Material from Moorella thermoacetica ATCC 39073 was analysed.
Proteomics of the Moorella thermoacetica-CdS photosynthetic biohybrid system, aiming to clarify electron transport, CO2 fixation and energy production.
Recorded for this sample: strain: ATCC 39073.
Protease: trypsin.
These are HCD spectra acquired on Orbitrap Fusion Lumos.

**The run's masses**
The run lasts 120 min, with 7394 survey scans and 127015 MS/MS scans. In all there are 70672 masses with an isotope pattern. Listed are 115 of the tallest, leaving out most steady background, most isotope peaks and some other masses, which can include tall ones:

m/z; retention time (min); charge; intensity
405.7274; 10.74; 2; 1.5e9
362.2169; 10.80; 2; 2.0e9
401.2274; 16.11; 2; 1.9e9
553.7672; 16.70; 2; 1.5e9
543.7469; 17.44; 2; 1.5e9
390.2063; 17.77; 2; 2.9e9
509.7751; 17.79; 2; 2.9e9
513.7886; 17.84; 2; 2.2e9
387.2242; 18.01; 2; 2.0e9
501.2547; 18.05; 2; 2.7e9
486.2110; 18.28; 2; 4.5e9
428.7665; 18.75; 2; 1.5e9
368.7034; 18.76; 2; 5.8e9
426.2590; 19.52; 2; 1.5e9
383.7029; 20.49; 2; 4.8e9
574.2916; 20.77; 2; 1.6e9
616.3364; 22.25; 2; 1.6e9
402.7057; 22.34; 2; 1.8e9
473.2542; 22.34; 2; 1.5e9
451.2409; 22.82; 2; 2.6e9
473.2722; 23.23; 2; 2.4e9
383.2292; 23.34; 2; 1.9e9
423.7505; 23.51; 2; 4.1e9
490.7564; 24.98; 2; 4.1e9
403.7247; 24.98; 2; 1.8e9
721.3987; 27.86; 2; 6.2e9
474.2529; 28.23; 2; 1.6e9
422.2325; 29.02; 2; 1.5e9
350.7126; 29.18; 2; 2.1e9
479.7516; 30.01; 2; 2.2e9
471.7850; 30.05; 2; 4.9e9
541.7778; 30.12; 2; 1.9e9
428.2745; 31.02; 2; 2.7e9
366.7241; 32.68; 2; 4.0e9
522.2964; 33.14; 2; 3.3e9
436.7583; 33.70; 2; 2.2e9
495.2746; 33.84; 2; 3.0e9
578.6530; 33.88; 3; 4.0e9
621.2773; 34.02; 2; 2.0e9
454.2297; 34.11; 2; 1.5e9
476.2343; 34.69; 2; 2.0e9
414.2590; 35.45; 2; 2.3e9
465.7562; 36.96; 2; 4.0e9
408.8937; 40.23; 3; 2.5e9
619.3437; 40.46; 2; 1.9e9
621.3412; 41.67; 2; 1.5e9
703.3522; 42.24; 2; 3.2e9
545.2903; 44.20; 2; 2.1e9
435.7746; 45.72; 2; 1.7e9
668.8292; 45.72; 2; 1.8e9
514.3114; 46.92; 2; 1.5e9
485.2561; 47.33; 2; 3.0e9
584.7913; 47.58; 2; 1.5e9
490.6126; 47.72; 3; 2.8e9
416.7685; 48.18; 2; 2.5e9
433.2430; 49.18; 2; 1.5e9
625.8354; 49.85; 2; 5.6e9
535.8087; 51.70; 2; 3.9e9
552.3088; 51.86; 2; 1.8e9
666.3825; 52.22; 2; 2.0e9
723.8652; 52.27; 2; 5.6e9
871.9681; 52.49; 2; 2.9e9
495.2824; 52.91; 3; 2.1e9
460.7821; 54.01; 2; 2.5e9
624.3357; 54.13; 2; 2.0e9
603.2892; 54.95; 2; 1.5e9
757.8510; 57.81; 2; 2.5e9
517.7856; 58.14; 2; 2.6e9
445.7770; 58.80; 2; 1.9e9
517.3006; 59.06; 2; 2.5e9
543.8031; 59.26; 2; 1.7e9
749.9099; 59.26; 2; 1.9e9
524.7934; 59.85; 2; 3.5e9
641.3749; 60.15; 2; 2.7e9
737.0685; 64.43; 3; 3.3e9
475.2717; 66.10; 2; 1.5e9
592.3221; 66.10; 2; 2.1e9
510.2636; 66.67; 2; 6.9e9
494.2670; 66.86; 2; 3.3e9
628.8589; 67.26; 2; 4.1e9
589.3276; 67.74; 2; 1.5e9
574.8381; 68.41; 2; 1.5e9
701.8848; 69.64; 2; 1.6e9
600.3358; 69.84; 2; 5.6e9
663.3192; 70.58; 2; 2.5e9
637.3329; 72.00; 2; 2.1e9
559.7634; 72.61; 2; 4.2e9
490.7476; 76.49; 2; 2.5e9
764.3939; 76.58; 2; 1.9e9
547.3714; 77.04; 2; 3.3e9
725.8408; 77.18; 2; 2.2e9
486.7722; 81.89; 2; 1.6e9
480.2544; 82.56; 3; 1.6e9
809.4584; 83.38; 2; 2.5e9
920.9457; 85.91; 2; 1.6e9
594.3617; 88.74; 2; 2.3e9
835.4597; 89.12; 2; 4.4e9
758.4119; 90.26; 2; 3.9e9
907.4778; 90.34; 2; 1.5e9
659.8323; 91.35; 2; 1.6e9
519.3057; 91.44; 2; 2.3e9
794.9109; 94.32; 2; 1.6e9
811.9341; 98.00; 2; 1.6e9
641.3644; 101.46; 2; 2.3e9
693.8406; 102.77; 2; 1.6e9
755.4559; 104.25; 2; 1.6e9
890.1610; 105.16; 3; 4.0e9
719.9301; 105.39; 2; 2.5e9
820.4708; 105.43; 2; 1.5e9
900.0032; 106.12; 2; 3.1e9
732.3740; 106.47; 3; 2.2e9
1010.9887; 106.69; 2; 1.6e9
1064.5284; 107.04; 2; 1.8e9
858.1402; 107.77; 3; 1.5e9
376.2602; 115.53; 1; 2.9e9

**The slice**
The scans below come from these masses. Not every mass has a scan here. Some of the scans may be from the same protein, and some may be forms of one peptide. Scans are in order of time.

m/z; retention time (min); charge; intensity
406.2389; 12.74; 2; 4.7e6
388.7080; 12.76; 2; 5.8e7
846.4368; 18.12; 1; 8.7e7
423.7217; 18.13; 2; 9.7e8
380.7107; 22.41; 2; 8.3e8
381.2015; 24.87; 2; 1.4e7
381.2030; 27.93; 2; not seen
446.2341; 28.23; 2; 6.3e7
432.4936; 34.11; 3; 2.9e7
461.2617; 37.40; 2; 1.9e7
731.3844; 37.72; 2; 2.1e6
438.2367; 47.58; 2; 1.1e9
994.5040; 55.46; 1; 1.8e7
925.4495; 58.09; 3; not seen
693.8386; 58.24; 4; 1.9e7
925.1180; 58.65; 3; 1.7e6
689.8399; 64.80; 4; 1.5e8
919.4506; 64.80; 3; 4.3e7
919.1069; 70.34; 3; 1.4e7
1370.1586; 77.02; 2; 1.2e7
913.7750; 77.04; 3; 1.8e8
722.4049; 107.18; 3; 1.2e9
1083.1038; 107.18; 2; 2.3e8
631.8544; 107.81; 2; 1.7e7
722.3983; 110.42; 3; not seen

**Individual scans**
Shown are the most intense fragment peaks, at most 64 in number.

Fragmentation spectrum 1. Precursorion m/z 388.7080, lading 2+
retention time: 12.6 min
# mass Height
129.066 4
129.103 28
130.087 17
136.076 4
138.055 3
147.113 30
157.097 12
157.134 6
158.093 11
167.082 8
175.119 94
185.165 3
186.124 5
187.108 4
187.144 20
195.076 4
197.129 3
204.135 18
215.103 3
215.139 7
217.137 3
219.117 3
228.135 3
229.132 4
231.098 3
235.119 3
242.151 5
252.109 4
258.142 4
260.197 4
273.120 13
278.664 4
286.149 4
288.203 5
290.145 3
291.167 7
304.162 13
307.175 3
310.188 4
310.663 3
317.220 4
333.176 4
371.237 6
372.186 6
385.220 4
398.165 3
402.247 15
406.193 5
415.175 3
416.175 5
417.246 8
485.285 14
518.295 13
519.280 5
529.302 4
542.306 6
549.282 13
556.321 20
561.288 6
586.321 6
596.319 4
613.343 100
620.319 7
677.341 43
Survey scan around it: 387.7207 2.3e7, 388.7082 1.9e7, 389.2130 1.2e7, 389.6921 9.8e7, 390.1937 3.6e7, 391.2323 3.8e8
Explained peaks:
129.103,a_2+
157.097,b_2+
158.093,y_1-NH3+
175.119,y_1+
228.135,b_3+
278.664,y_5-CH4SO++
288.203,y_2+
310.663,y_5++
385.220,y_3-NH3+
402.247,y_3+
485.285,y_4-CH4SO+
549.282,y_4+
556.321,y_5-CH4SO+
613.343,y_6-CH4SO+
620.319,y_5+
677.341,y_6+
Putative peptide: VGAM[+15.9949]NLR
Probability correct: 0.99

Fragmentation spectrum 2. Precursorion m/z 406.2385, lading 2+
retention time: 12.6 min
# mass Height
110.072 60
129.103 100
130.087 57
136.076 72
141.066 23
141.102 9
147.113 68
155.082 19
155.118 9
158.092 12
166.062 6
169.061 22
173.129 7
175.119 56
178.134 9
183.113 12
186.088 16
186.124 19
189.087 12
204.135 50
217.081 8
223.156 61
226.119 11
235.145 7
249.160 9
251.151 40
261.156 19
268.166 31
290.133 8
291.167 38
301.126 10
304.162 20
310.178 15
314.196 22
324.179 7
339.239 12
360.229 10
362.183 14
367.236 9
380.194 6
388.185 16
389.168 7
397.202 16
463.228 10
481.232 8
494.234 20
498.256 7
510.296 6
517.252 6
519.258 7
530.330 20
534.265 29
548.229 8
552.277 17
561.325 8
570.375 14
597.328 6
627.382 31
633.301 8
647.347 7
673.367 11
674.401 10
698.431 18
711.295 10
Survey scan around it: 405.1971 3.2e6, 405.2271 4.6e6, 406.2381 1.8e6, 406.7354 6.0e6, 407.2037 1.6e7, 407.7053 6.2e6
Explained peaks:
110.072,imm. H
129.103,y_1-H2O+
130.087,y_1-NH3+
147.113,y_1+
223.156,a_2+
251.151,b_2+
324.179,b_6-H2O++
362.183,b_3-H2O+
380.194,b_3+
463.228,b_4-H2O+
534.265,b_5-H2O+
552.277,b_5+
561.325,y_5+
647.347,b_6-H2O+
674.401,y_6+
Putative peptide: HIETALK
Probability correct: 0.99

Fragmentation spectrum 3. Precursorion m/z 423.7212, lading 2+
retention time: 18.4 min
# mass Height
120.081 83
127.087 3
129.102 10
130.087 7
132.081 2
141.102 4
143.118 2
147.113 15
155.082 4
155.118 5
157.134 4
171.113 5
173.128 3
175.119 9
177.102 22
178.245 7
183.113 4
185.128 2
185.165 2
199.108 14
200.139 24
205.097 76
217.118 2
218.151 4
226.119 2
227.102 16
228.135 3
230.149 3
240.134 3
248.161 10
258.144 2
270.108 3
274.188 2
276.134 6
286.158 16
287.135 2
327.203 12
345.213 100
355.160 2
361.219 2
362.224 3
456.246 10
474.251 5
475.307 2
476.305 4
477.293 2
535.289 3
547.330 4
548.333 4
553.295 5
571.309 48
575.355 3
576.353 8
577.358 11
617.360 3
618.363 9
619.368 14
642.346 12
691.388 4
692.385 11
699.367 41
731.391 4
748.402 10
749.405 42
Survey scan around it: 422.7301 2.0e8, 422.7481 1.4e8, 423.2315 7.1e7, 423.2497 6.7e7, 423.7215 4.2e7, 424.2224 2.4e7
Explained peaks:
120.081,imm. F
129.102,y_1-H2O+
130.087,y_1-NH3+
147.113,y_1+
171.113,PT-CO internal
177.102,a_2+
199.108,PT internal
205.097,b_2+
226.119,GAP internal
227.102,PE internal
230.149,y_2-H2O+
248.161,y_2+
276.134,b_3+
286.158,y_5++
327.203,y_3-H2O+
345.213,y_3+
355.160,GAPE internal
456.246,y_4-H2O+
474.251,y_4+
553.295,y_5-H2O+
571.309,y_5+
642.346,y_6+
699.367,y_7+
Putative peptide: FGAPEPTK
Probability correct: 0.99

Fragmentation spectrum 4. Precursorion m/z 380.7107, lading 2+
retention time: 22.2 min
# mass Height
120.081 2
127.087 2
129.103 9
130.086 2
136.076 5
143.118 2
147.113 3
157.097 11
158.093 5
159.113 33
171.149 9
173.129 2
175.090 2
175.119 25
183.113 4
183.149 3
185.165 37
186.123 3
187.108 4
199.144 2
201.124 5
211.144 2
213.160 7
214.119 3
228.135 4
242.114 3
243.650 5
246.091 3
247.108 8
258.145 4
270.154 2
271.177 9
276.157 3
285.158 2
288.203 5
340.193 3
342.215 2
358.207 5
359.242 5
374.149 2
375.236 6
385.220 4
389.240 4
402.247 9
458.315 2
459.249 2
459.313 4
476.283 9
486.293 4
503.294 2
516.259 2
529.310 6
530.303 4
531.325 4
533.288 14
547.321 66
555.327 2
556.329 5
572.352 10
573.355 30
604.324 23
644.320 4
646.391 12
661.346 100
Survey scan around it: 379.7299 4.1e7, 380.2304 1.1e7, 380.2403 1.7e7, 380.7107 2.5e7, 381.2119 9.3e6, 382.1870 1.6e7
Against scan 1, the neutral mass is about 15.99 Da lighter. Recurring here: that scan's b_2+, b_3+, y_1+, y_2+ and y_3+. Moved by the same mass: scan 1's y_4+ to 533.288, y_5+ to 604.324, y_6+ to 661.346.
Explained peaks:
129.103,a_2+
157.097,b_2+
158.093,y_1-NH3+
175.119,y_1+
228.135,b_3+
271.177,y_2-NH3+
288.203,y_2+
374.149,GAMN internal
385.220,y_3-NH3+
402.247,y_3+
516.259,y_4-NH3+
533.288,y_4+
604.324,y_5+
644.320,y_6-NH3+
661.346,y_6+
Putative peptide: VGAMNLR
Probability correct: 0.99
Probable second peptide in the scan: LVATSLR/2 at m/z 380.24, with b_2+ 213.160, y_3+ 375.236, y_4+ 476.283, y_5+ 547.321, y_6+ 646.391

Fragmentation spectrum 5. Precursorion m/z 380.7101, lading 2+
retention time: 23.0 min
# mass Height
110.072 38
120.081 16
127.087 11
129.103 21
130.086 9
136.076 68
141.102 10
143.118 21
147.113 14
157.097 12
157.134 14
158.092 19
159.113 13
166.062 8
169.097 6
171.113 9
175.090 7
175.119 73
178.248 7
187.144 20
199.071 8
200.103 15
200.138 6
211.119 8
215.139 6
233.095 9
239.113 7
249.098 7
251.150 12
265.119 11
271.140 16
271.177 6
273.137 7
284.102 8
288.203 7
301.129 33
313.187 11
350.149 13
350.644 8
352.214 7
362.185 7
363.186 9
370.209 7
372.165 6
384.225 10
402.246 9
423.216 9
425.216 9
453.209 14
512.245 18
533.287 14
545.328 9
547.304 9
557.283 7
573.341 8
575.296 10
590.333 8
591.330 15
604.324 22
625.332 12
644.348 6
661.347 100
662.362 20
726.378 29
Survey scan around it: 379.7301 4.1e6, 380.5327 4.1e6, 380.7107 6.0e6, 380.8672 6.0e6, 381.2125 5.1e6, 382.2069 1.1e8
Same precursor as scan 4. Shared peaks include that scan's b_2+, y_1+, y_2+, y_3+, y_4+, y_5+ and y_6+.
Explained peaks:
129.103,a_2+
157.097,b_2+
158.092,y_1-NH3+
175.119,y_1+
200.138,a_3+
271.177,y_2-NH3+
288.203,y_2+
402.246,y_3+
533.287,y_4+
604.324,y_5+
661.347,y_6+
Putative peptide: VGAMNLR
Probability correct: 0.99

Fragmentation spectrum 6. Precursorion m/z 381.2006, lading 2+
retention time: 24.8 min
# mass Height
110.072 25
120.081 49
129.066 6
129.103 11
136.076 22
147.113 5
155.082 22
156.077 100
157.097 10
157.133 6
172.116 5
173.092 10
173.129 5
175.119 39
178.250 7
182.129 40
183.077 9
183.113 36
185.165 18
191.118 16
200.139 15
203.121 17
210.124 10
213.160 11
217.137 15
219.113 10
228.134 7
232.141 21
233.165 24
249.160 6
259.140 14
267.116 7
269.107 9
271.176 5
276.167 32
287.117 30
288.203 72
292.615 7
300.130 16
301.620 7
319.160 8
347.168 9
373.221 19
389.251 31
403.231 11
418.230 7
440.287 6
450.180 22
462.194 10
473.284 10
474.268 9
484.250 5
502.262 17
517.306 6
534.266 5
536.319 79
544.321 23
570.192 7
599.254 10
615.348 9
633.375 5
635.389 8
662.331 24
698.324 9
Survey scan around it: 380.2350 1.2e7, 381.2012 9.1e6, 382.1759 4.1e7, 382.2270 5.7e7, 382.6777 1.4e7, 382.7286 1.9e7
Compared with scan 4, this peptide measures about 0.98 Da heavier. Shared peaks include scan 4's b_2+, b_3+, y_1+ and y_2+. Moved by the same mass: scan 4's y_3+ to 403.231, y_4+ to 534.266, y_6+ to 662.331.
Explained peaks:
129.103,a_2+
157.097,b_2+
175.119,y_1+
200.139,a_3+
210.124,b_3-H2O+
228.134,b_3+
271.176,y_2-NH3+
288.203,y_2+
403.231,y_3+
534.266,y_4+
662.331,y_6+
Putative peptide: VGAMN[+0.9840]LR
Probability correct: 0.99

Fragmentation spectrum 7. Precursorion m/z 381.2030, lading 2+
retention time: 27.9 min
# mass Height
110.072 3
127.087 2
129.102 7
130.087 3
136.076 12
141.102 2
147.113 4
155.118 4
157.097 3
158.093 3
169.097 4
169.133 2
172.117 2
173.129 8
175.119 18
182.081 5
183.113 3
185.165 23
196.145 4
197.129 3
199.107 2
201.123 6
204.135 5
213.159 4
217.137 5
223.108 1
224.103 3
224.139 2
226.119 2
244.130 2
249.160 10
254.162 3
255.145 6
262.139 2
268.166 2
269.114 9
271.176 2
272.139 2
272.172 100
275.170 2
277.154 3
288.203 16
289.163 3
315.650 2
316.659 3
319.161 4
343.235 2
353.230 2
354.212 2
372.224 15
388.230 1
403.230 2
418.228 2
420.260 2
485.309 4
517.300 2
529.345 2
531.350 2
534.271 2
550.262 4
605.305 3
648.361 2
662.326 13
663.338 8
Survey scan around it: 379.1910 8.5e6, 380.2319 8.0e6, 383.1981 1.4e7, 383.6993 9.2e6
Same precursor as scan 6, but 3 min later. Recurring here: that scan's b_2+, y_1+, y_2+, y_3+, y_4+ and y_6+.
Explained peaks:
129.102,a_2+
157.097,b_2+
158.093,y_1-NH3+
175.119,y_1+
271.176,y_2-NH3+
288.203,y_2+
403.230,y_3+
534.271,y_4+
605.305,y_5+
662.326,y_6+
Putative peptide: VGAMN[+0.9840]LR
Probability correct: 0.99

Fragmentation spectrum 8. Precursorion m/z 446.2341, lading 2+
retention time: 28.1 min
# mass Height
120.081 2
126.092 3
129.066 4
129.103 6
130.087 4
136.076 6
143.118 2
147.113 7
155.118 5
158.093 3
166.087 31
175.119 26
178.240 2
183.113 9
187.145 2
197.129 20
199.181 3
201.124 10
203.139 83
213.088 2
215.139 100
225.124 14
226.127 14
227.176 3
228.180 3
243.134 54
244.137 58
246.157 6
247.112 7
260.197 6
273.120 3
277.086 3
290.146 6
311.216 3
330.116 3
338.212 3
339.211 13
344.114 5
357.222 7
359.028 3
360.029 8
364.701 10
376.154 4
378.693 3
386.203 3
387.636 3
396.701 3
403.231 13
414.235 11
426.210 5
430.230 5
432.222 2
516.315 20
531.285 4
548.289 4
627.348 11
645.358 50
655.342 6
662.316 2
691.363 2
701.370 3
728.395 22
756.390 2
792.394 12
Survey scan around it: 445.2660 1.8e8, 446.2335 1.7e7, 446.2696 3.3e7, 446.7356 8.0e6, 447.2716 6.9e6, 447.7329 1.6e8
Explained peaks:
158.093,y_1-NH3+
175.119,y_1+
183.113,b_2-CH4SO+
247.112,b_2+
273.120,y_2-NH3+
290.146,y_2+
364.701,y_6-CH4SO++
376.154,b_3+
386.203,y_3-NH3+
396.701,y_6++
403.231,y_3+
414.235,precursor-CH4SO++
516.315,y_4+
627.348,y_5-H2O+
645.358,y_5+
728.395,y_6-CH4SO+
792.394,y_6+
Putative peptide: VM[+15.9949]ELLDR
Probability correct: 0.75
Competing matches: VM[+15.9949]ELIDR (confidence 0.20)
I/L variants: identical fragment masses.

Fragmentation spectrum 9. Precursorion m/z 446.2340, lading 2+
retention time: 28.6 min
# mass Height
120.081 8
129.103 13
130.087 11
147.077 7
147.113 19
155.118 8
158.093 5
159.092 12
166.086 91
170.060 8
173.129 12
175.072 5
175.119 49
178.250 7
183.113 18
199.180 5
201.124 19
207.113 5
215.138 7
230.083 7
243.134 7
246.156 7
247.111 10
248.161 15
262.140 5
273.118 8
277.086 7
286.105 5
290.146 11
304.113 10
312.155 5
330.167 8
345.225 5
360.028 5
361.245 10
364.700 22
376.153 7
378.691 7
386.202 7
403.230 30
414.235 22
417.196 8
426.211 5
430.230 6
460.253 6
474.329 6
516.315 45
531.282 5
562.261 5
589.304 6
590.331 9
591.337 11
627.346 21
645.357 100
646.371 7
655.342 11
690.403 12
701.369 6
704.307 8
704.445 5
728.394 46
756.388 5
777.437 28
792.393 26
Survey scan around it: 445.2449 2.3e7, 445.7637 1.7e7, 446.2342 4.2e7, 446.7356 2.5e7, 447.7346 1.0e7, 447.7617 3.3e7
Explained peaks:
158.093,y_1-NH3+
175.119,y_1+
183.113,b_2-CH4SO+
247.111,b_2+
273.118,y_2-NH3+
290.146,y_2+
312.155,b_3-CH4SO+
376.153,b_3+
386.202,y_3-NH3+
403.230,y_3+
414.235,precursor-CH4SO++
516.315,y_4+
627.346,y_5-H2O+
645.357,y_5+
728.394,y_6-CH4SO+
792.393,y_6+
Putative peptide: VM[+15.9949]ELLDR
Probability correct: 0.75
Competing matches: VM[+15.9949]ELIDR (confidence 0.20)
I/L variants: identical fragment masses.
Probable second peptide in the scan: ISSEILTK/2 at m/z 445.76, with y_1+ 147.113, b_2+ 201.124, y_2+ 248.161, y_3+ 361.245, b_4+ 417.196, y_4+ 474.329, y_6+ 690.403, y_7+ 777.437

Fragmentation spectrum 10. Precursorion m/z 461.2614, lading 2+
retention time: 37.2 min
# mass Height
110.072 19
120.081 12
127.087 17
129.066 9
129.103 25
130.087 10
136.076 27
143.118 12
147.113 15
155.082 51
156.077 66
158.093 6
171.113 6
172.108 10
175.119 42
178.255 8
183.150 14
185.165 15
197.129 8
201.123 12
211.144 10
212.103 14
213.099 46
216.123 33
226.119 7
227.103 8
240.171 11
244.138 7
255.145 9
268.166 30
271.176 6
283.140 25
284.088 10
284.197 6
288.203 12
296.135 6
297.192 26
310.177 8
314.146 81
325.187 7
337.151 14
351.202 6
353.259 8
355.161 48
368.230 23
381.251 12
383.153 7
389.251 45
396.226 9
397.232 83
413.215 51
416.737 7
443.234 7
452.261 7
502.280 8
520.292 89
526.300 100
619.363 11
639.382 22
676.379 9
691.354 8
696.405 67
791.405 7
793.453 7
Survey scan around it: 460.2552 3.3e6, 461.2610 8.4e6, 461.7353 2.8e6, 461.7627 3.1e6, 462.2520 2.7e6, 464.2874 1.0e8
Explained peaks:
110.072,imm. H
127.087,GP-CO internal
129.066,b_2+
143.118,GI-CO internal
155.082,GP internal
156.077,y_1+
171.113,GI internal
201.123,VT internal
212.103,GPG internal
213.099,y_2+
226.119,b_3+
255.145,a_4+
268.166,PGI internal
283.140,b_4+
284.197,GIL internal
296.135,y_3-H2O+
314.146,y_3+
325.187,GPGI internal
368.230,a_5+
381.251,PGIL internal
396.226,b_5+
397.232,y_8++
413.215,y_4+
416.737,y_9-H2O++
452.261,precursor-H2O++
526.300,y_5+
639.382,y_6+
696.405,y_7+
793.453,y_8+
Putative peptide: AGPGILVTGH
Probability correct: 0.99

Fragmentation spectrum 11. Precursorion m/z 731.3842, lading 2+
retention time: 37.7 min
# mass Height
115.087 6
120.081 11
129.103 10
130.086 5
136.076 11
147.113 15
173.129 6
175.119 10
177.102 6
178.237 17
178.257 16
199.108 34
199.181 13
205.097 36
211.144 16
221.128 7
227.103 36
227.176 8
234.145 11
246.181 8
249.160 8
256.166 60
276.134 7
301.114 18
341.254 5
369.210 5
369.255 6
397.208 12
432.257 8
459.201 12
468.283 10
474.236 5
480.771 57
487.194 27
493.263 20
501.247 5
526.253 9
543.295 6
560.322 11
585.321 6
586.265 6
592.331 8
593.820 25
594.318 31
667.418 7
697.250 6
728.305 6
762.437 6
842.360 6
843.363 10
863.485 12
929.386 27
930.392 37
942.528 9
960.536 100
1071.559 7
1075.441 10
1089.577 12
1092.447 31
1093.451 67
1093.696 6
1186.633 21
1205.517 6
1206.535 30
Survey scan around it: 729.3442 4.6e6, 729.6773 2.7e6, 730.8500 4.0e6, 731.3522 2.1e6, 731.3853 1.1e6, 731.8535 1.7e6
Against scan 3, the neutral mass is about 615.33 Da heavier. Shared peaks include scan 3's b_2+, b_3+ and y_1+. Moved by the same mass, divided by the ion's charge: that scan's y_2+ to 863.485 (y_8+ here), y_3+ to 960.536 (y_9+ here), y_4+ to 1089.577 (y_10+ here), y_5+ to 1186.633 (y_11+ here), y_5++ to 593.820 (y_11++ here).
Explained peaks:
120.081,imm. F
129.103,y_1-H2O+
130.086,y_1-NH3+
147.113,y_1+
177.102,a_2+
205.097,b_2+
276.134,b_3+
468.283,PTK[+42.0106]V internal
480.771,y_9++
493.263,y_5+
592.331,y_6+
593.820,y_11++
594.318,y_11++ M+1
762.437,y_7+
863.485,y_8+
942.528,y_9-H2O+
960.536,y_9+
1071.559,y_10-H2O+
1089.577,y_10+
1186.633,y_11+
Putative peptide: FGAPEPTK[+42.0106]VSTGTK
Probability correct: 0.90

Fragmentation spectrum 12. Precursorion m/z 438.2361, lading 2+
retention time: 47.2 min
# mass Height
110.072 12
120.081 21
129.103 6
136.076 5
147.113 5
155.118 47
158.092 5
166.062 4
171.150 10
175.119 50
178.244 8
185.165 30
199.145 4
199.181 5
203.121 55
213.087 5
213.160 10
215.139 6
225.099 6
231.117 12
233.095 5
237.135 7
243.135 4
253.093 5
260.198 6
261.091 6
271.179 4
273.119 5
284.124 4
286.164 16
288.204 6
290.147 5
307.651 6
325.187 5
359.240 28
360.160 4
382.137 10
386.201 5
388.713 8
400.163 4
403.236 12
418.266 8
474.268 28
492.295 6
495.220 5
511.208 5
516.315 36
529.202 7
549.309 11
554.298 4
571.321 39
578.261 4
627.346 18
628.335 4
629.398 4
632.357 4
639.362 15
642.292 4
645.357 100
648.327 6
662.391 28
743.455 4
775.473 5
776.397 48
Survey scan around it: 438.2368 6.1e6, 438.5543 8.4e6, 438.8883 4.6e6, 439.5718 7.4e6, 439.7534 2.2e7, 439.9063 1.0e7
Explained peaks:
158.092,y_1-NH3+
175.119,y_1+
203.121,a_2+
215.139,EL-CO internal
231.117,b_2+
233.095,ME-CO internal
243.135,EL internal
261.091,ME internal
273.119,y_2-NH3+
290.147,y_2+
360.160,b_3+
386.201,y_3-NH3+
516.315,y_4+
627.346,y_5-H2O+
628.335,y_5-NH3+
645.357,y_5+
776.397,y_6+
Putative peptide: VMELLDR
Probability correct: 0.75
Competing matches: VMELIDR (confidence 0.20)
I/L variants: identical fragment masses.
Probable second peptide in the scan: FDHELTPDALR/3 at m/z 438.55, with y_2+ 288.204, y_3+ 359.240, b_3+ 400.163, y_4+ 474.268, b_4+ 529.202, y_5+ 571.321, b_5+ 642.292

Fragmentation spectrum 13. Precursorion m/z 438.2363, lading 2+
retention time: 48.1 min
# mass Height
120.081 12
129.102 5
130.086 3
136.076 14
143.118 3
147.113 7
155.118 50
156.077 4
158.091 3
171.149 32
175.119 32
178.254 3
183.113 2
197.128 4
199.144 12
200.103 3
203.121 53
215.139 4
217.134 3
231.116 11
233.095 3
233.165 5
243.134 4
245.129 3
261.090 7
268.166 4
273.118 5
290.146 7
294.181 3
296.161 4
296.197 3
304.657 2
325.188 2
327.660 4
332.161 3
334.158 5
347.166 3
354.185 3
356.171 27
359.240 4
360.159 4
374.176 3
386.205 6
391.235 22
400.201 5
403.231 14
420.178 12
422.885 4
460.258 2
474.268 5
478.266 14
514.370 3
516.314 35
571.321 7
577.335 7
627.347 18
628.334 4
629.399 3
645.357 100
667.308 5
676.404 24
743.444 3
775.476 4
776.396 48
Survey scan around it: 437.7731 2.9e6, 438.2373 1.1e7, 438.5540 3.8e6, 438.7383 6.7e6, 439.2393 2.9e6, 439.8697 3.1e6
Explained peaks:
158.091,y_1-NH3+
175.119,y_1+
203.121,a_2+
215.139,EL-CO internal
231.116,b_2+
233.095,ME-CO internal
243.134,EL internal
261.090,ME internal
273.118,y_2-NH3+
290.146,y_2+
332.161,a_3+
360.159,b_3+
374.176,MEL internal
386.205,y_3-NH3+
403.231,y_3+
516.314,y_4+
627.347,y_5-H2O+
628.334,y_5-NH3+
645.357,y_5+
776.396,y_6+
Putative peptide: VMELLDR
Probability correct: 0.75
Competing matches: VMELIDR (confidence 0.20)
I/L variants: identical fragment masses.
Probable second peptide in the scan: VVVVSPFK/2 at m/z 437.77, with y_1+ 147.113, b_2+ 199.144, y_2+ 294.181, y_3+ 391.235, y_4+ 478.266, y_5+ 577.335, y_6+ 676.404, y_7+ 775.476

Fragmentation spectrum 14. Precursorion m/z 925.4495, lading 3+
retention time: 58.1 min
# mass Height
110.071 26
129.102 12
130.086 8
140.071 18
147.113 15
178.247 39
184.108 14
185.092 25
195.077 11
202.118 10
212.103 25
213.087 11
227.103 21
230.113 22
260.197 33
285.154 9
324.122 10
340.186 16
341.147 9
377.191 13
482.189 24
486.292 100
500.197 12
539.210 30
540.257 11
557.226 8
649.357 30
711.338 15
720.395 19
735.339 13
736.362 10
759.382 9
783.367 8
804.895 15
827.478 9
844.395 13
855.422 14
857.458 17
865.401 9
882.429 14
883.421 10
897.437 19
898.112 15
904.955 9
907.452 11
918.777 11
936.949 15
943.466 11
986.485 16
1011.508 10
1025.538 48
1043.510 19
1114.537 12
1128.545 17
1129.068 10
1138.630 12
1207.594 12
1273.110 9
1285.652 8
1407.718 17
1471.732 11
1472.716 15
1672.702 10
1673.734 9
Explained peaks:
110.071,imm. H
129.102,y_1-H2O+
130.086,y_1-NH3+
147.113,y_1+
202.118,a_2+
212.103,b_2-H2O+
213.087,b_2-NH3+
227.103,PE internal
230.113,b_2+
260.197,y_2+
285.154,GIN internal
340.186,PEL internal
341.147,b_3-H2O+
377.191,PAHA internal
486.292,y_4+
500.197,b_5-NH3+
540.257,PAHAY internal
557.226,b_6-NH3+
649.357,y_5+
720.395,y_6+
735.339,b_14-H2O++
736.362,y_13++
783.367,b_8-H2O+
804.895,y_14++
855.422,y_15++
857.458,y_7+
865.401,b_16-H2O++
882.429,b_9-H2O+
883.421,b_9-NH3+
904.955,y_16-CH4SO++
918.777,precursor-H2O+++
936.949,y_16++
986.485,y_17++
1011.508,y_18-CH4SO++
1025.538,y_9+
1043.510,y_18++
1128.545,y_20++
1138.630,y_10+
1207.594,y_22++
1285.652,y_11+
1407.718,y_13-CH4SO+
1471.732,y_13+
Putative peptide: QTEGTGINVYTHGEM[+15.9949]LPAHAYPELK with an M+2 precursor
Probability correct: 0.99

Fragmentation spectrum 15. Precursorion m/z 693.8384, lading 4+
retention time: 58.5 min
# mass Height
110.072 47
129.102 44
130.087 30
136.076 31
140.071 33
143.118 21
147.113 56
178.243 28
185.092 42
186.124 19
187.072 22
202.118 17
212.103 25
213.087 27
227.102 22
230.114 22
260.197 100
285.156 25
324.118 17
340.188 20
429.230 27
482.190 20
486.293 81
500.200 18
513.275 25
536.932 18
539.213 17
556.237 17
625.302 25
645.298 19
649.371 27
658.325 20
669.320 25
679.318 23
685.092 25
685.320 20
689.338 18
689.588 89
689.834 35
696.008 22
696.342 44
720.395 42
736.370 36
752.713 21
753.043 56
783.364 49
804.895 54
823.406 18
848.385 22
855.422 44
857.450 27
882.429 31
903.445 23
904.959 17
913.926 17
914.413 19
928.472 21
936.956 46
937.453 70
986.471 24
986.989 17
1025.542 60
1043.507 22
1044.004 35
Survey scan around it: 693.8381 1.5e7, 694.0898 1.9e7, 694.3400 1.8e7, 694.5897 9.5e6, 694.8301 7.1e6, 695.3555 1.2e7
Explained peaks:
110.072,imm. H
129.102,y_1-H2O+
130.087,y_1-NH3+
136.076,imm. Y
147.113,y_1+
187.072,EG internal
202.118,a_2+
212.103,b_2-H2O+
213.087,b_2-NH3+
227.102,PE internal
230.114,b_2+
260.197,y_2+
285.156,GIN internal
340.188,PEL internal
429.230,y_7++
486.293,y_4+
500.200,b_5-NH3+
513.275,y_9++
536.932,y_14+++
556.237,b_6-H2O+
669.320,b_7-H2O+
689.338,precursor-H2O++++
689.588,precursor-NH3++++
689.834,precursor-NH3++++ M+1
696.008,y_18+++
696.342,y_18+++ M+1
720.395,y_6+
736.370,y_13++
752.713,y_20+++
753.043,y_20+++ M+1
783.364,b_8-H2O+
804.895,y_14++
855.422,y_15++
857.450,y_7+
882.429,b_9-H2O+
904.959,y_16-CH4SO++
913.926,b_17-H2O++
914.413,b_17-NH3++
936.956,y_16++
937.453,y_16++ M+1
1025.542,y_9+
1043.507,y_18++
1044.004,y_18++ M+1
Putative peptide: QTEGTGINVYTHGEM[+15.9949]LPAHAYPELK
Probability correct: 0.99

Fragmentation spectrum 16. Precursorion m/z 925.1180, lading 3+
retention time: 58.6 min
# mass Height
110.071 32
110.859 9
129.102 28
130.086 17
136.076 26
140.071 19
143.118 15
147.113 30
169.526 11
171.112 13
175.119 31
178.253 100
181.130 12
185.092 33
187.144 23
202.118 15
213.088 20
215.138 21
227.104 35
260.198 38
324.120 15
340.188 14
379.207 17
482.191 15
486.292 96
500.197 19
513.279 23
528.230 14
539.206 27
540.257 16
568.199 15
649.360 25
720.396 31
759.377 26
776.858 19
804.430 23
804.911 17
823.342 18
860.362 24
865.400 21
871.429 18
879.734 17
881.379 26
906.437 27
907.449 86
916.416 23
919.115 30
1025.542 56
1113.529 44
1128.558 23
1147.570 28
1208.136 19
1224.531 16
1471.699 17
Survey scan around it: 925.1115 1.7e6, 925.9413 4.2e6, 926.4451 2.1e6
Explained peaks:
110.071,imm. H
129.102,y_1-H2O+
130.086,y_1-NH3+
136.076,imm. Y
147.113,y_1+
202.118,a_2+
213.088,b_2-NH3+
260.198,y_2+
340.188,PEL internal
486.292,y_4+
500.197,b_5-NH3+
513.279,y_9++
540.257,PAHAY internal
649.360,y_5+
720.396,y_6+
804.911,y_14++
865.400,b_16-H2O++
919.115,precursor-NH3+++
1025.542,y_9+
1128.558,y_20++
1471.699,y_13+
Putative peptide: QTEGTGINVYTHGEM[+15.9949]LPAHAYPELK with an M+1 precursor
Probability correct: 0.90

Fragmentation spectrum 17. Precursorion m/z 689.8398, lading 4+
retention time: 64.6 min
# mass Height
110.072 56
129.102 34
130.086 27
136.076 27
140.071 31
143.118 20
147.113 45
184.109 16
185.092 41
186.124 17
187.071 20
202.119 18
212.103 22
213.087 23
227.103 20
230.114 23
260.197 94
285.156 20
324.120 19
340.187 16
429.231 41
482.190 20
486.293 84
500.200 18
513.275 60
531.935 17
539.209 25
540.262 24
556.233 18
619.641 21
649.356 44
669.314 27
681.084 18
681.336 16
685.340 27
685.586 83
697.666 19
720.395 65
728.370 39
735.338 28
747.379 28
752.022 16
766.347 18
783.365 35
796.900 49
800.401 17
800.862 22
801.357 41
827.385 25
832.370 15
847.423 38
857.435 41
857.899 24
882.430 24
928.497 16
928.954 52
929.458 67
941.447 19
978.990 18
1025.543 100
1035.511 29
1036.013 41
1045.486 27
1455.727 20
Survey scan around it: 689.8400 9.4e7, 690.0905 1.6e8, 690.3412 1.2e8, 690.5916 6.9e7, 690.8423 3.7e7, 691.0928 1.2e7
Compared with scan 15, the neutral mass is about 15.99 Da lighter. Recurring here: that scan's b_2+, y_1+, y_2+, y_4+, y_6+, y_7++, y_9+ and y_9++. Moved by the same mass, divided by the ion's charge: that scan's y_13++ to 728.370, y_14++ to 796.900, y_15++ to 847.423, y_16++ to 928.954, y_18++ to 1035.511.
Explained peaks:
110.072,imm. H
129.102,y_1-H2O+
130.086,y_1-NH3+
136.076,imm. Y
147.113,y_1+
187.071,EG internal
202.119,a_2+
212.103,b_2-H2O+
213.087,b_2-NH3+
227.103,PE internal
230.114,b_2+
260.197,y_2+
285.156,GIN internal
340.187,PEL internal
429.231,y_7++
486.293,y_4+
500.200,b_5-NH3+
513.275,y_9++
556.233,b_6-H2O+
619.641,y_16+++
649.356,y_5+
685.340,precursor-H2O++++
685.586,precursor-NH3++++
720.395,y_6+
728.370,y_13++
735.338,b_14-H2O++
747.379,y_20+++
783.365,b_8-H2O+
796.900,y_14++
800.862,b_15-H2O++
801.357,b_15-NH3++
847.423,y_15++
857.899,b_16-NH3++
882.430,b_9-H2O+
928.497,y_8+
928.954,y_16++
929.458,y_16++ M+1
941.447,b_18-H2O++
1025.543,y_9+
1035.511,y_18++
1036.013,y_18++ M+1
1455.727,y_13+
Putative peptide: QTEGTGINVYTHGEMLPAHAYPELK
Probability correct: 0.99

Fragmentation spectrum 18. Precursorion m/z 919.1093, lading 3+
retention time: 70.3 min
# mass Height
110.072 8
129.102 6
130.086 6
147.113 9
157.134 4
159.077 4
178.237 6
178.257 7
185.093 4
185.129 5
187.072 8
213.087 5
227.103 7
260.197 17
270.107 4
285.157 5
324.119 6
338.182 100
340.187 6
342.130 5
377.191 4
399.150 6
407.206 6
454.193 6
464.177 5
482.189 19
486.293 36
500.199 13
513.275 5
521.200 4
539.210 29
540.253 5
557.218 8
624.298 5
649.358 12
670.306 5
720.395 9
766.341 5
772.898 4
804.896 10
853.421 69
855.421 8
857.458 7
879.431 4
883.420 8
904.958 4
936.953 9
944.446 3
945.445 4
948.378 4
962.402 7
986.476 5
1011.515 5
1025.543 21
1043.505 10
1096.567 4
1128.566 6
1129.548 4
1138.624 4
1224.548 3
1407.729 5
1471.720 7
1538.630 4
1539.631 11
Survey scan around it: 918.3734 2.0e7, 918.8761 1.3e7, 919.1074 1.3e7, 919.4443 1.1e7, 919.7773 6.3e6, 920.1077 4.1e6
Compared with scan 15, this peptide measures about 17.02 Da lighter. Recurring here: that scan's y_6+, y_7+, y_9+, y_9++, y_14++, y_15++, y_16++ and y_18++.
Explained peaks:
110.072,imm. H
129.102,y_1-H2O+
130.086,y_1-NH3+
147.113,y_1+
159.077,GT internal
185.093,a_2+
187.072,EG internal
213.087,b_2+
227.103,PE internal
260.197,y_2+
285.157,GIN internal
324.119,b_3-H2O+
340.187,PEL internal
342.130,b_3+
377.191,PAHA internal
399.150,b_4+
482.189,b_5-H2O+
486.293,y_4+
500.199,b_5+
513.275,y_9++
539.210,b_6-H2O+
540.253,PAHAY internal
557.218,b_6+
649.358,y_5+
670.306,b_7+
720.395,y_6+
766.341,b_8-H2O+
772.898,y_14-CH4SO++
804.896,y_14++
855.421,y_15++
857.458,y_7+
883.420,b_9+
904.958,y_16-CH4SO++
936.953,y_16++
986.476,y_17++
1011.515,y_18-CH4SO++
1025.543,y_9+
1043.505,y_18++
1096.567,y_20-CH4SO++
1128.566,y_20++
1138.624,y_10+
1407.729,y_13-CH4SO+
1471.720,y_13+
Putative peptide: [-17.0265]-QTEGTGINVYTHGEM[+15.9949]LPAHAYPELK
Probability correct: 0.99

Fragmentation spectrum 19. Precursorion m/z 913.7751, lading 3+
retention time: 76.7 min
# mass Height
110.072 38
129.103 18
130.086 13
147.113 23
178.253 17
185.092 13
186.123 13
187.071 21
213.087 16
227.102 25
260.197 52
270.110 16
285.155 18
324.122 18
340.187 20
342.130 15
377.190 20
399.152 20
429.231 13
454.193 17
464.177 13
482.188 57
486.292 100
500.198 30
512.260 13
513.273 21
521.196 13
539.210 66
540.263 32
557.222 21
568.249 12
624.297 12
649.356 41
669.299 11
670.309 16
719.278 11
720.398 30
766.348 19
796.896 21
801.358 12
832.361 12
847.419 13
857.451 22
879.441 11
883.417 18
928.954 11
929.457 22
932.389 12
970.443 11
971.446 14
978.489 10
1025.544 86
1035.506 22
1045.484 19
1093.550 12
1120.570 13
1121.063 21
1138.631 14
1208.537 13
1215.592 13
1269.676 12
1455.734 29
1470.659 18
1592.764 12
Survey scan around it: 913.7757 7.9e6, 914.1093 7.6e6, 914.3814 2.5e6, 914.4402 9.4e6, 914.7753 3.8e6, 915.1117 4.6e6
Relative to scan 18, the neutral mass is about 16.00 Da lighter. The peaks in common include that scan's y_2+, y_4+, y_5+, y_6+, y_7+, y_9+, y_9++ and y_10+. Shifted by that mass, divided by the ion's charge: that scan's y_13+ to 1455.734, y_14++ to 796.896, y_15++ to 847.419, y_16++ to 928.954, y_17++ to 978.489.
Explained peaks:
110.072,imm. H
129.103,y_1-H2O+
130.086,y_1-NH3+
147.113,y_1+
185.092,a_2+
187.071,EG internal
213.087,b_2+
227.102,PE internal
260.197,y_2+
285.155,GIN internal
324.122,b_3-H2O+
340.187,PEL internal
342.130,b_3+
399.152,b_4+
429.231,y_7++
482.188,b_5-H2O+
486.292,y_4+
500.198,b_5+
513.273,y_9++
539.210,b_6-H2O+
557.222,b_6+
649.356,y_5+
670.309,b_7+
720.398,y_6+
766.348,b_8-H2O+
796.896,y_14++
801.358,b_15++
847.419,y_15++
857.451,y_7+
883.417,b_9+
928.954,y_16++
929.457,y_16++ M+1
978.489,y_17++
1025.544,y_9+
1035.506,y_18++
1120.570,y_20++
1121.063,y_20++ M+1
1138.631,y_10+
1269.676,y_11+
1455.734,y_13+
1470.659,b_14+
Putative peptide: [-17.0265]-QTEGTGINVYTHGEMLPAHAYPELK
Probability correct: 0.99

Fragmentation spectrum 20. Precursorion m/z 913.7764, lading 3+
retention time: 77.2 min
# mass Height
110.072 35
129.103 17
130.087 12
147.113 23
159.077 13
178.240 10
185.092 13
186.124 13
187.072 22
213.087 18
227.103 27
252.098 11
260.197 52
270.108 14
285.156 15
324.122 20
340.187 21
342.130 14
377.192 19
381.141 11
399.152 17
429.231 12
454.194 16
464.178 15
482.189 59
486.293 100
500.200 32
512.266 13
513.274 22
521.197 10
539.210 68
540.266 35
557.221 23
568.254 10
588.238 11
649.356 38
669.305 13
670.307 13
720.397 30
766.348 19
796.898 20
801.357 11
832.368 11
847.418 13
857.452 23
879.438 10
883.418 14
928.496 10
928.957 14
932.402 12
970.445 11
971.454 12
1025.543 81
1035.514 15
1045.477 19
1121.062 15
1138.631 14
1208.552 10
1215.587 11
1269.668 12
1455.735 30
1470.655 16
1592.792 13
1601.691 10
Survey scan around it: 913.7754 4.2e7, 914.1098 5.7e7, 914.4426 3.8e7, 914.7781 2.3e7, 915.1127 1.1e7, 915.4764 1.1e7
Same precursor as scan 19 and at about the same time. Recurring here: scan 19's y_9++, y_10+, y_11+, y_13+, y_14++, y_15++, y_16++ and y_18++.
Explained peaks:
110.072,imm. H
129.103,y_1-H2O+
130.087,y_1-NH3+
147.113,y_1+
159.077,GT internal
185.092,a_2+
187.072,EG internal
213.087,b_2+
227.103,PE internal
260.197,y_2+
285.156,GIN internal
324.122,b_3-H2O+
340.187,PEL internal
342.130,b_3+
377.192,PAHA internal
381.141,b_4-H2O+
399.152,b_4+
429.231,y_7++
482.189,b_5-H2O+
486.293,y_4+
500.200,b_5+
513.274,y_9++
539.210,b_6-H2O+
557.221,b_6+
649.356,y_5+
670.307,b_7+
720.397,y_6+
796.898,y_14++
801.357,b_15++
847.418,y_15++
857.452,y_7+
883.418,b_9+
928.496,y_8+
928.957,y_16++
1025.543,y_9+
1035.514,y_18++
1138.631,y_10+
1269.668,y_11+
1455.735,y_13+
1470.655,b_14+
1592.792,y_14+
1601.691,b_15+
Putative peptide: [-17.0265]-QTEGTGINVYTHGEMLPAHAYPELK
Probability correct: 0.99

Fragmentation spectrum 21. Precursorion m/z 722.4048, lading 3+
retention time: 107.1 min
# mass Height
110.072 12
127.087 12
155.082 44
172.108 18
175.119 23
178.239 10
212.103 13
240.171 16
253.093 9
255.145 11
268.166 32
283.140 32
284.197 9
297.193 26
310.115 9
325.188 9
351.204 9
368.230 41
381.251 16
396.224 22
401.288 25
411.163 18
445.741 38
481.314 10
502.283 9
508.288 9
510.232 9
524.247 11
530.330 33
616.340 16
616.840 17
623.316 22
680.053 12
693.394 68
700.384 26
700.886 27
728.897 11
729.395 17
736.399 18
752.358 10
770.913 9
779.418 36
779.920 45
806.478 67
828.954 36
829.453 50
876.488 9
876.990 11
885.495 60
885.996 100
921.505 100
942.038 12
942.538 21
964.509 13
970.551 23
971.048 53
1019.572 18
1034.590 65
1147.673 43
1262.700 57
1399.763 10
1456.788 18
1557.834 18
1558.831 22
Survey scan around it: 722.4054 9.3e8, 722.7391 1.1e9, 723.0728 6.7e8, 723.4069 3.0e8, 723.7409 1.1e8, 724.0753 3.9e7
Against scan 10, this peptide measures about 1243.68 Da heavier. Recurring here: scan 10's b_4+ and b_5+. Moved by the same mass: scan 10's y_1+ to 1399.763 (y_11+ here), y_2+ to 1456.788 (y_12+ here), y_3+ to 1557.834 (y_13+ here).
Explained peaks:
110.072,imm. H
127.087,GP-CO internal
155.082,GP internal
175.119,y_1+
212.103,GPG internal
253.093,HD internal
255.145,a_4+
268.166,PGI internal
283.140,b_4+
284.197,GIL internal
310.115,GHD internal
325.188,GPGI internal
368.230,a_5+
381.251,PGIL internal
396.224,b_5+
401.288,y_3+
411.163,TGHD internal
530.330,y_4+
693.394,y_5+
700.384,y_11++
700.886,y_11++ M+1
728.897,y_12++
729.395,y_12++ M+1
779.418,y_13++
779.920,y_13++ M+1
806.478,y_6+
828.954,y_14++
829.453,y_14++ M+1
876.488,y_15-H2O++
876.990,y_15-H2O++ M+1
885.495,y_15++
885.996,y_15++ M+1
921.505,y_7+
942.038,y_16++
942.538,y_16++ M+1
970.551,y_17++
971.048,y_17++ M+1
1034.590,y_8+
1147.673,y_9+
1262.700,y_10+
1399.763,y_11+
1456.788,y_12+
1557.834,y_13+
1558.831,y_13+ M+1
Putative peptide: AGPGILVTGHDLLDLYELLR
Probability correct: 0.99

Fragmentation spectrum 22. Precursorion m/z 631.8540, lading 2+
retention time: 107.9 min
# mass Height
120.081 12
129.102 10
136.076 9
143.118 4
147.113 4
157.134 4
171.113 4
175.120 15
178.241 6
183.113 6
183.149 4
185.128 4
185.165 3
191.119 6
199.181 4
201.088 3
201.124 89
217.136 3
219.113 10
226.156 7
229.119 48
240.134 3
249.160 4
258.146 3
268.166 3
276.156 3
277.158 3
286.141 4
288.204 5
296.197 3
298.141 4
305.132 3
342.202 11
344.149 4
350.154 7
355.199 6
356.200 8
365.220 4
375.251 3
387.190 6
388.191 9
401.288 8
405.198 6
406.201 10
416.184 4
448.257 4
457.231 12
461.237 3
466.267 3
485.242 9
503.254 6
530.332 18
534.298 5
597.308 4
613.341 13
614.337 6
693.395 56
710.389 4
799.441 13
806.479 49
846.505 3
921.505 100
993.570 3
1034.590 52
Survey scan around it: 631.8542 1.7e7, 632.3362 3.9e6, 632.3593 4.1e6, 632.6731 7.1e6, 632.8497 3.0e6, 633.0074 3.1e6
Relative to scan 21, the neutral mass is about 902.50 Da lighter. Recurring here: that scan's y_1+, y_3+, y_4+, y_5+, y_6+, y_7+ and y_8+.
Explained peaks:
136.076,imm. Y
175.120,y_1+
201.124,a_2+
229.119,b_2+
249.160,LY-CO internal
277.158,LY internal
288.204,y_2+
342.202,b_3+
401.288,y_3+
406.201,LYE internal
457.231,b_4+
530.332,y_4+
693.395,y_5+
806.479,y_6+
921.505,y_7+
1034.590,y_8+
Putative peptide: DLLDLYELLR
Probability correct: 0.99

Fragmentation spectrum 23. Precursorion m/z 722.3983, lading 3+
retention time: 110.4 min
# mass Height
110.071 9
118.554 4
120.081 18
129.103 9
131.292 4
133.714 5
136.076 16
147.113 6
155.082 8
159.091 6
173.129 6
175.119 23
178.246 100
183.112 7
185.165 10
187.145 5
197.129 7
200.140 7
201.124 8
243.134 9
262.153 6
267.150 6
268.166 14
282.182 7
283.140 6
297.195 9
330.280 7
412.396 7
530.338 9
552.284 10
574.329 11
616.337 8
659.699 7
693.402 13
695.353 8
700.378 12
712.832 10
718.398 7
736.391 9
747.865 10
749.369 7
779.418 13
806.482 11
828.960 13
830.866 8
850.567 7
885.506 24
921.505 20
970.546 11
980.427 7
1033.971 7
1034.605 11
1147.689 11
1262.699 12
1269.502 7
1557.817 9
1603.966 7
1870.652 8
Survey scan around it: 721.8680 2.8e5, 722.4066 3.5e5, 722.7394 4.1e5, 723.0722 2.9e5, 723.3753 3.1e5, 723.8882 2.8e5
Same precursor as scan 21, but 3 min later. Shared peaks include scan 21's y_9+, y_10+, y_11++, y_13+, y_13++, y_14++, y_15++ and y_17++.
Explained peaks:
110.071,imm. H
136.076,imm. Y
175.119,y_1+
268.166,PGI internal
283.140,b_4+
530.338,y_4+
574.329,y_9++
693.402,y_5+
700.378,y_11++
779.418,y_13++
806.482,y_6+
828.960,y_14++
885.506,y_15++
921.505,y_7+
970.546,y_17++
1034.605,y_8+
1147.689,y_9+
1262.699,y_10+
1557.817,y_13+
Putative peptide: AGPGILVTGHDLLDLYELLR
Probability correct: 0.90

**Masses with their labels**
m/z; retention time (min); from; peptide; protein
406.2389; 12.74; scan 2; HIETALK; hcp
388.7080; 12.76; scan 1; VGAM[+15.9949]NLR; hcp
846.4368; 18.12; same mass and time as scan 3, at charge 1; FGAPEPTK; hcp
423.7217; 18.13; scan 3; FGAPEPTK; hcp
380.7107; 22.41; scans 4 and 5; VGAMNLR; hcp
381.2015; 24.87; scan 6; VGAMN[+0.9840]LR; hcp
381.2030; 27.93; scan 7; VGAMN[+0.9840]LR; hcp
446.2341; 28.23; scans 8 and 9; VM[+15.9949]ELLDR (I or L uncertain); hcp (or a close relative)
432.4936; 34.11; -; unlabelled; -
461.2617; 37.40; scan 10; AGPGILVTGH; hcp
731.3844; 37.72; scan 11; FGAPEPTK[+42.0106]VSTGTK; hcp
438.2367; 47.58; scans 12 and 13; VMELLDR (I or L uncertain); hcp (or a close relative)
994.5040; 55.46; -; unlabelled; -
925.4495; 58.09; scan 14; QTEGTGINVYTHGEM[+15.9949]LPAHAYPELK with an M+2 precursor; hcp
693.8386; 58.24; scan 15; QTEGTGINVYTHGEM[+15.9949]LPAHAYPELK; hcp
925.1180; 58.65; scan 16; QTEGTGINVYTHGEM[+15.9949]LPAHAYPELK with an M+1 precursor; hcp
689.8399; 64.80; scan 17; QTEGTGINVYTHGEMLPAHAYPELK; hcp
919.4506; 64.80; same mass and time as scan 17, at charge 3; QTEGTGINVYTHGEMLPAHAYPELK; hcp
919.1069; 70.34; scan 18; [-17.0265]-QTEGTGINVYTHGEM[+15.9949]LPAHAYPELK; hcp
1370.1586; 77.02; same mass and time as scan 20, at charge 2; [-17.0265]-QTEGTGINVYTHGEMLPAHAYPELK; hcp
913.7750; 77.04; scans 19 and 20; [-17.0265]-QTEGTGINVYTHGEMLPAHAYPELK; hcp
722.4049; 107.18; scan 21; AGPGILVTGHDLLDLYELLR; hcp
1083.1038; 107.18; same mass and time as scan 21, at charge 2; AGPGILVTGHDLLDLYELLR; hcp
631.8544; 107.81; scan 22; DLLDLYELLR; hcp
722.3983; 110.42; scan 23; AGPGILVTGHDLLDLYELLR; hcp

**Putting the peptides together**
- Scans 1, 2, 3, 4, 5, 6, 7, 8, 9, 10, 11, 12, 13, 14, 15, 16, 17, 18, 19, 20, 21, 22 and 23: 9 peptides of Hydroxylamine reductase (hcp, Q2RM63). These scans cover residues 80-100 and 106-164 of its 427 residues. 1 of the peptides could also come from a close relative.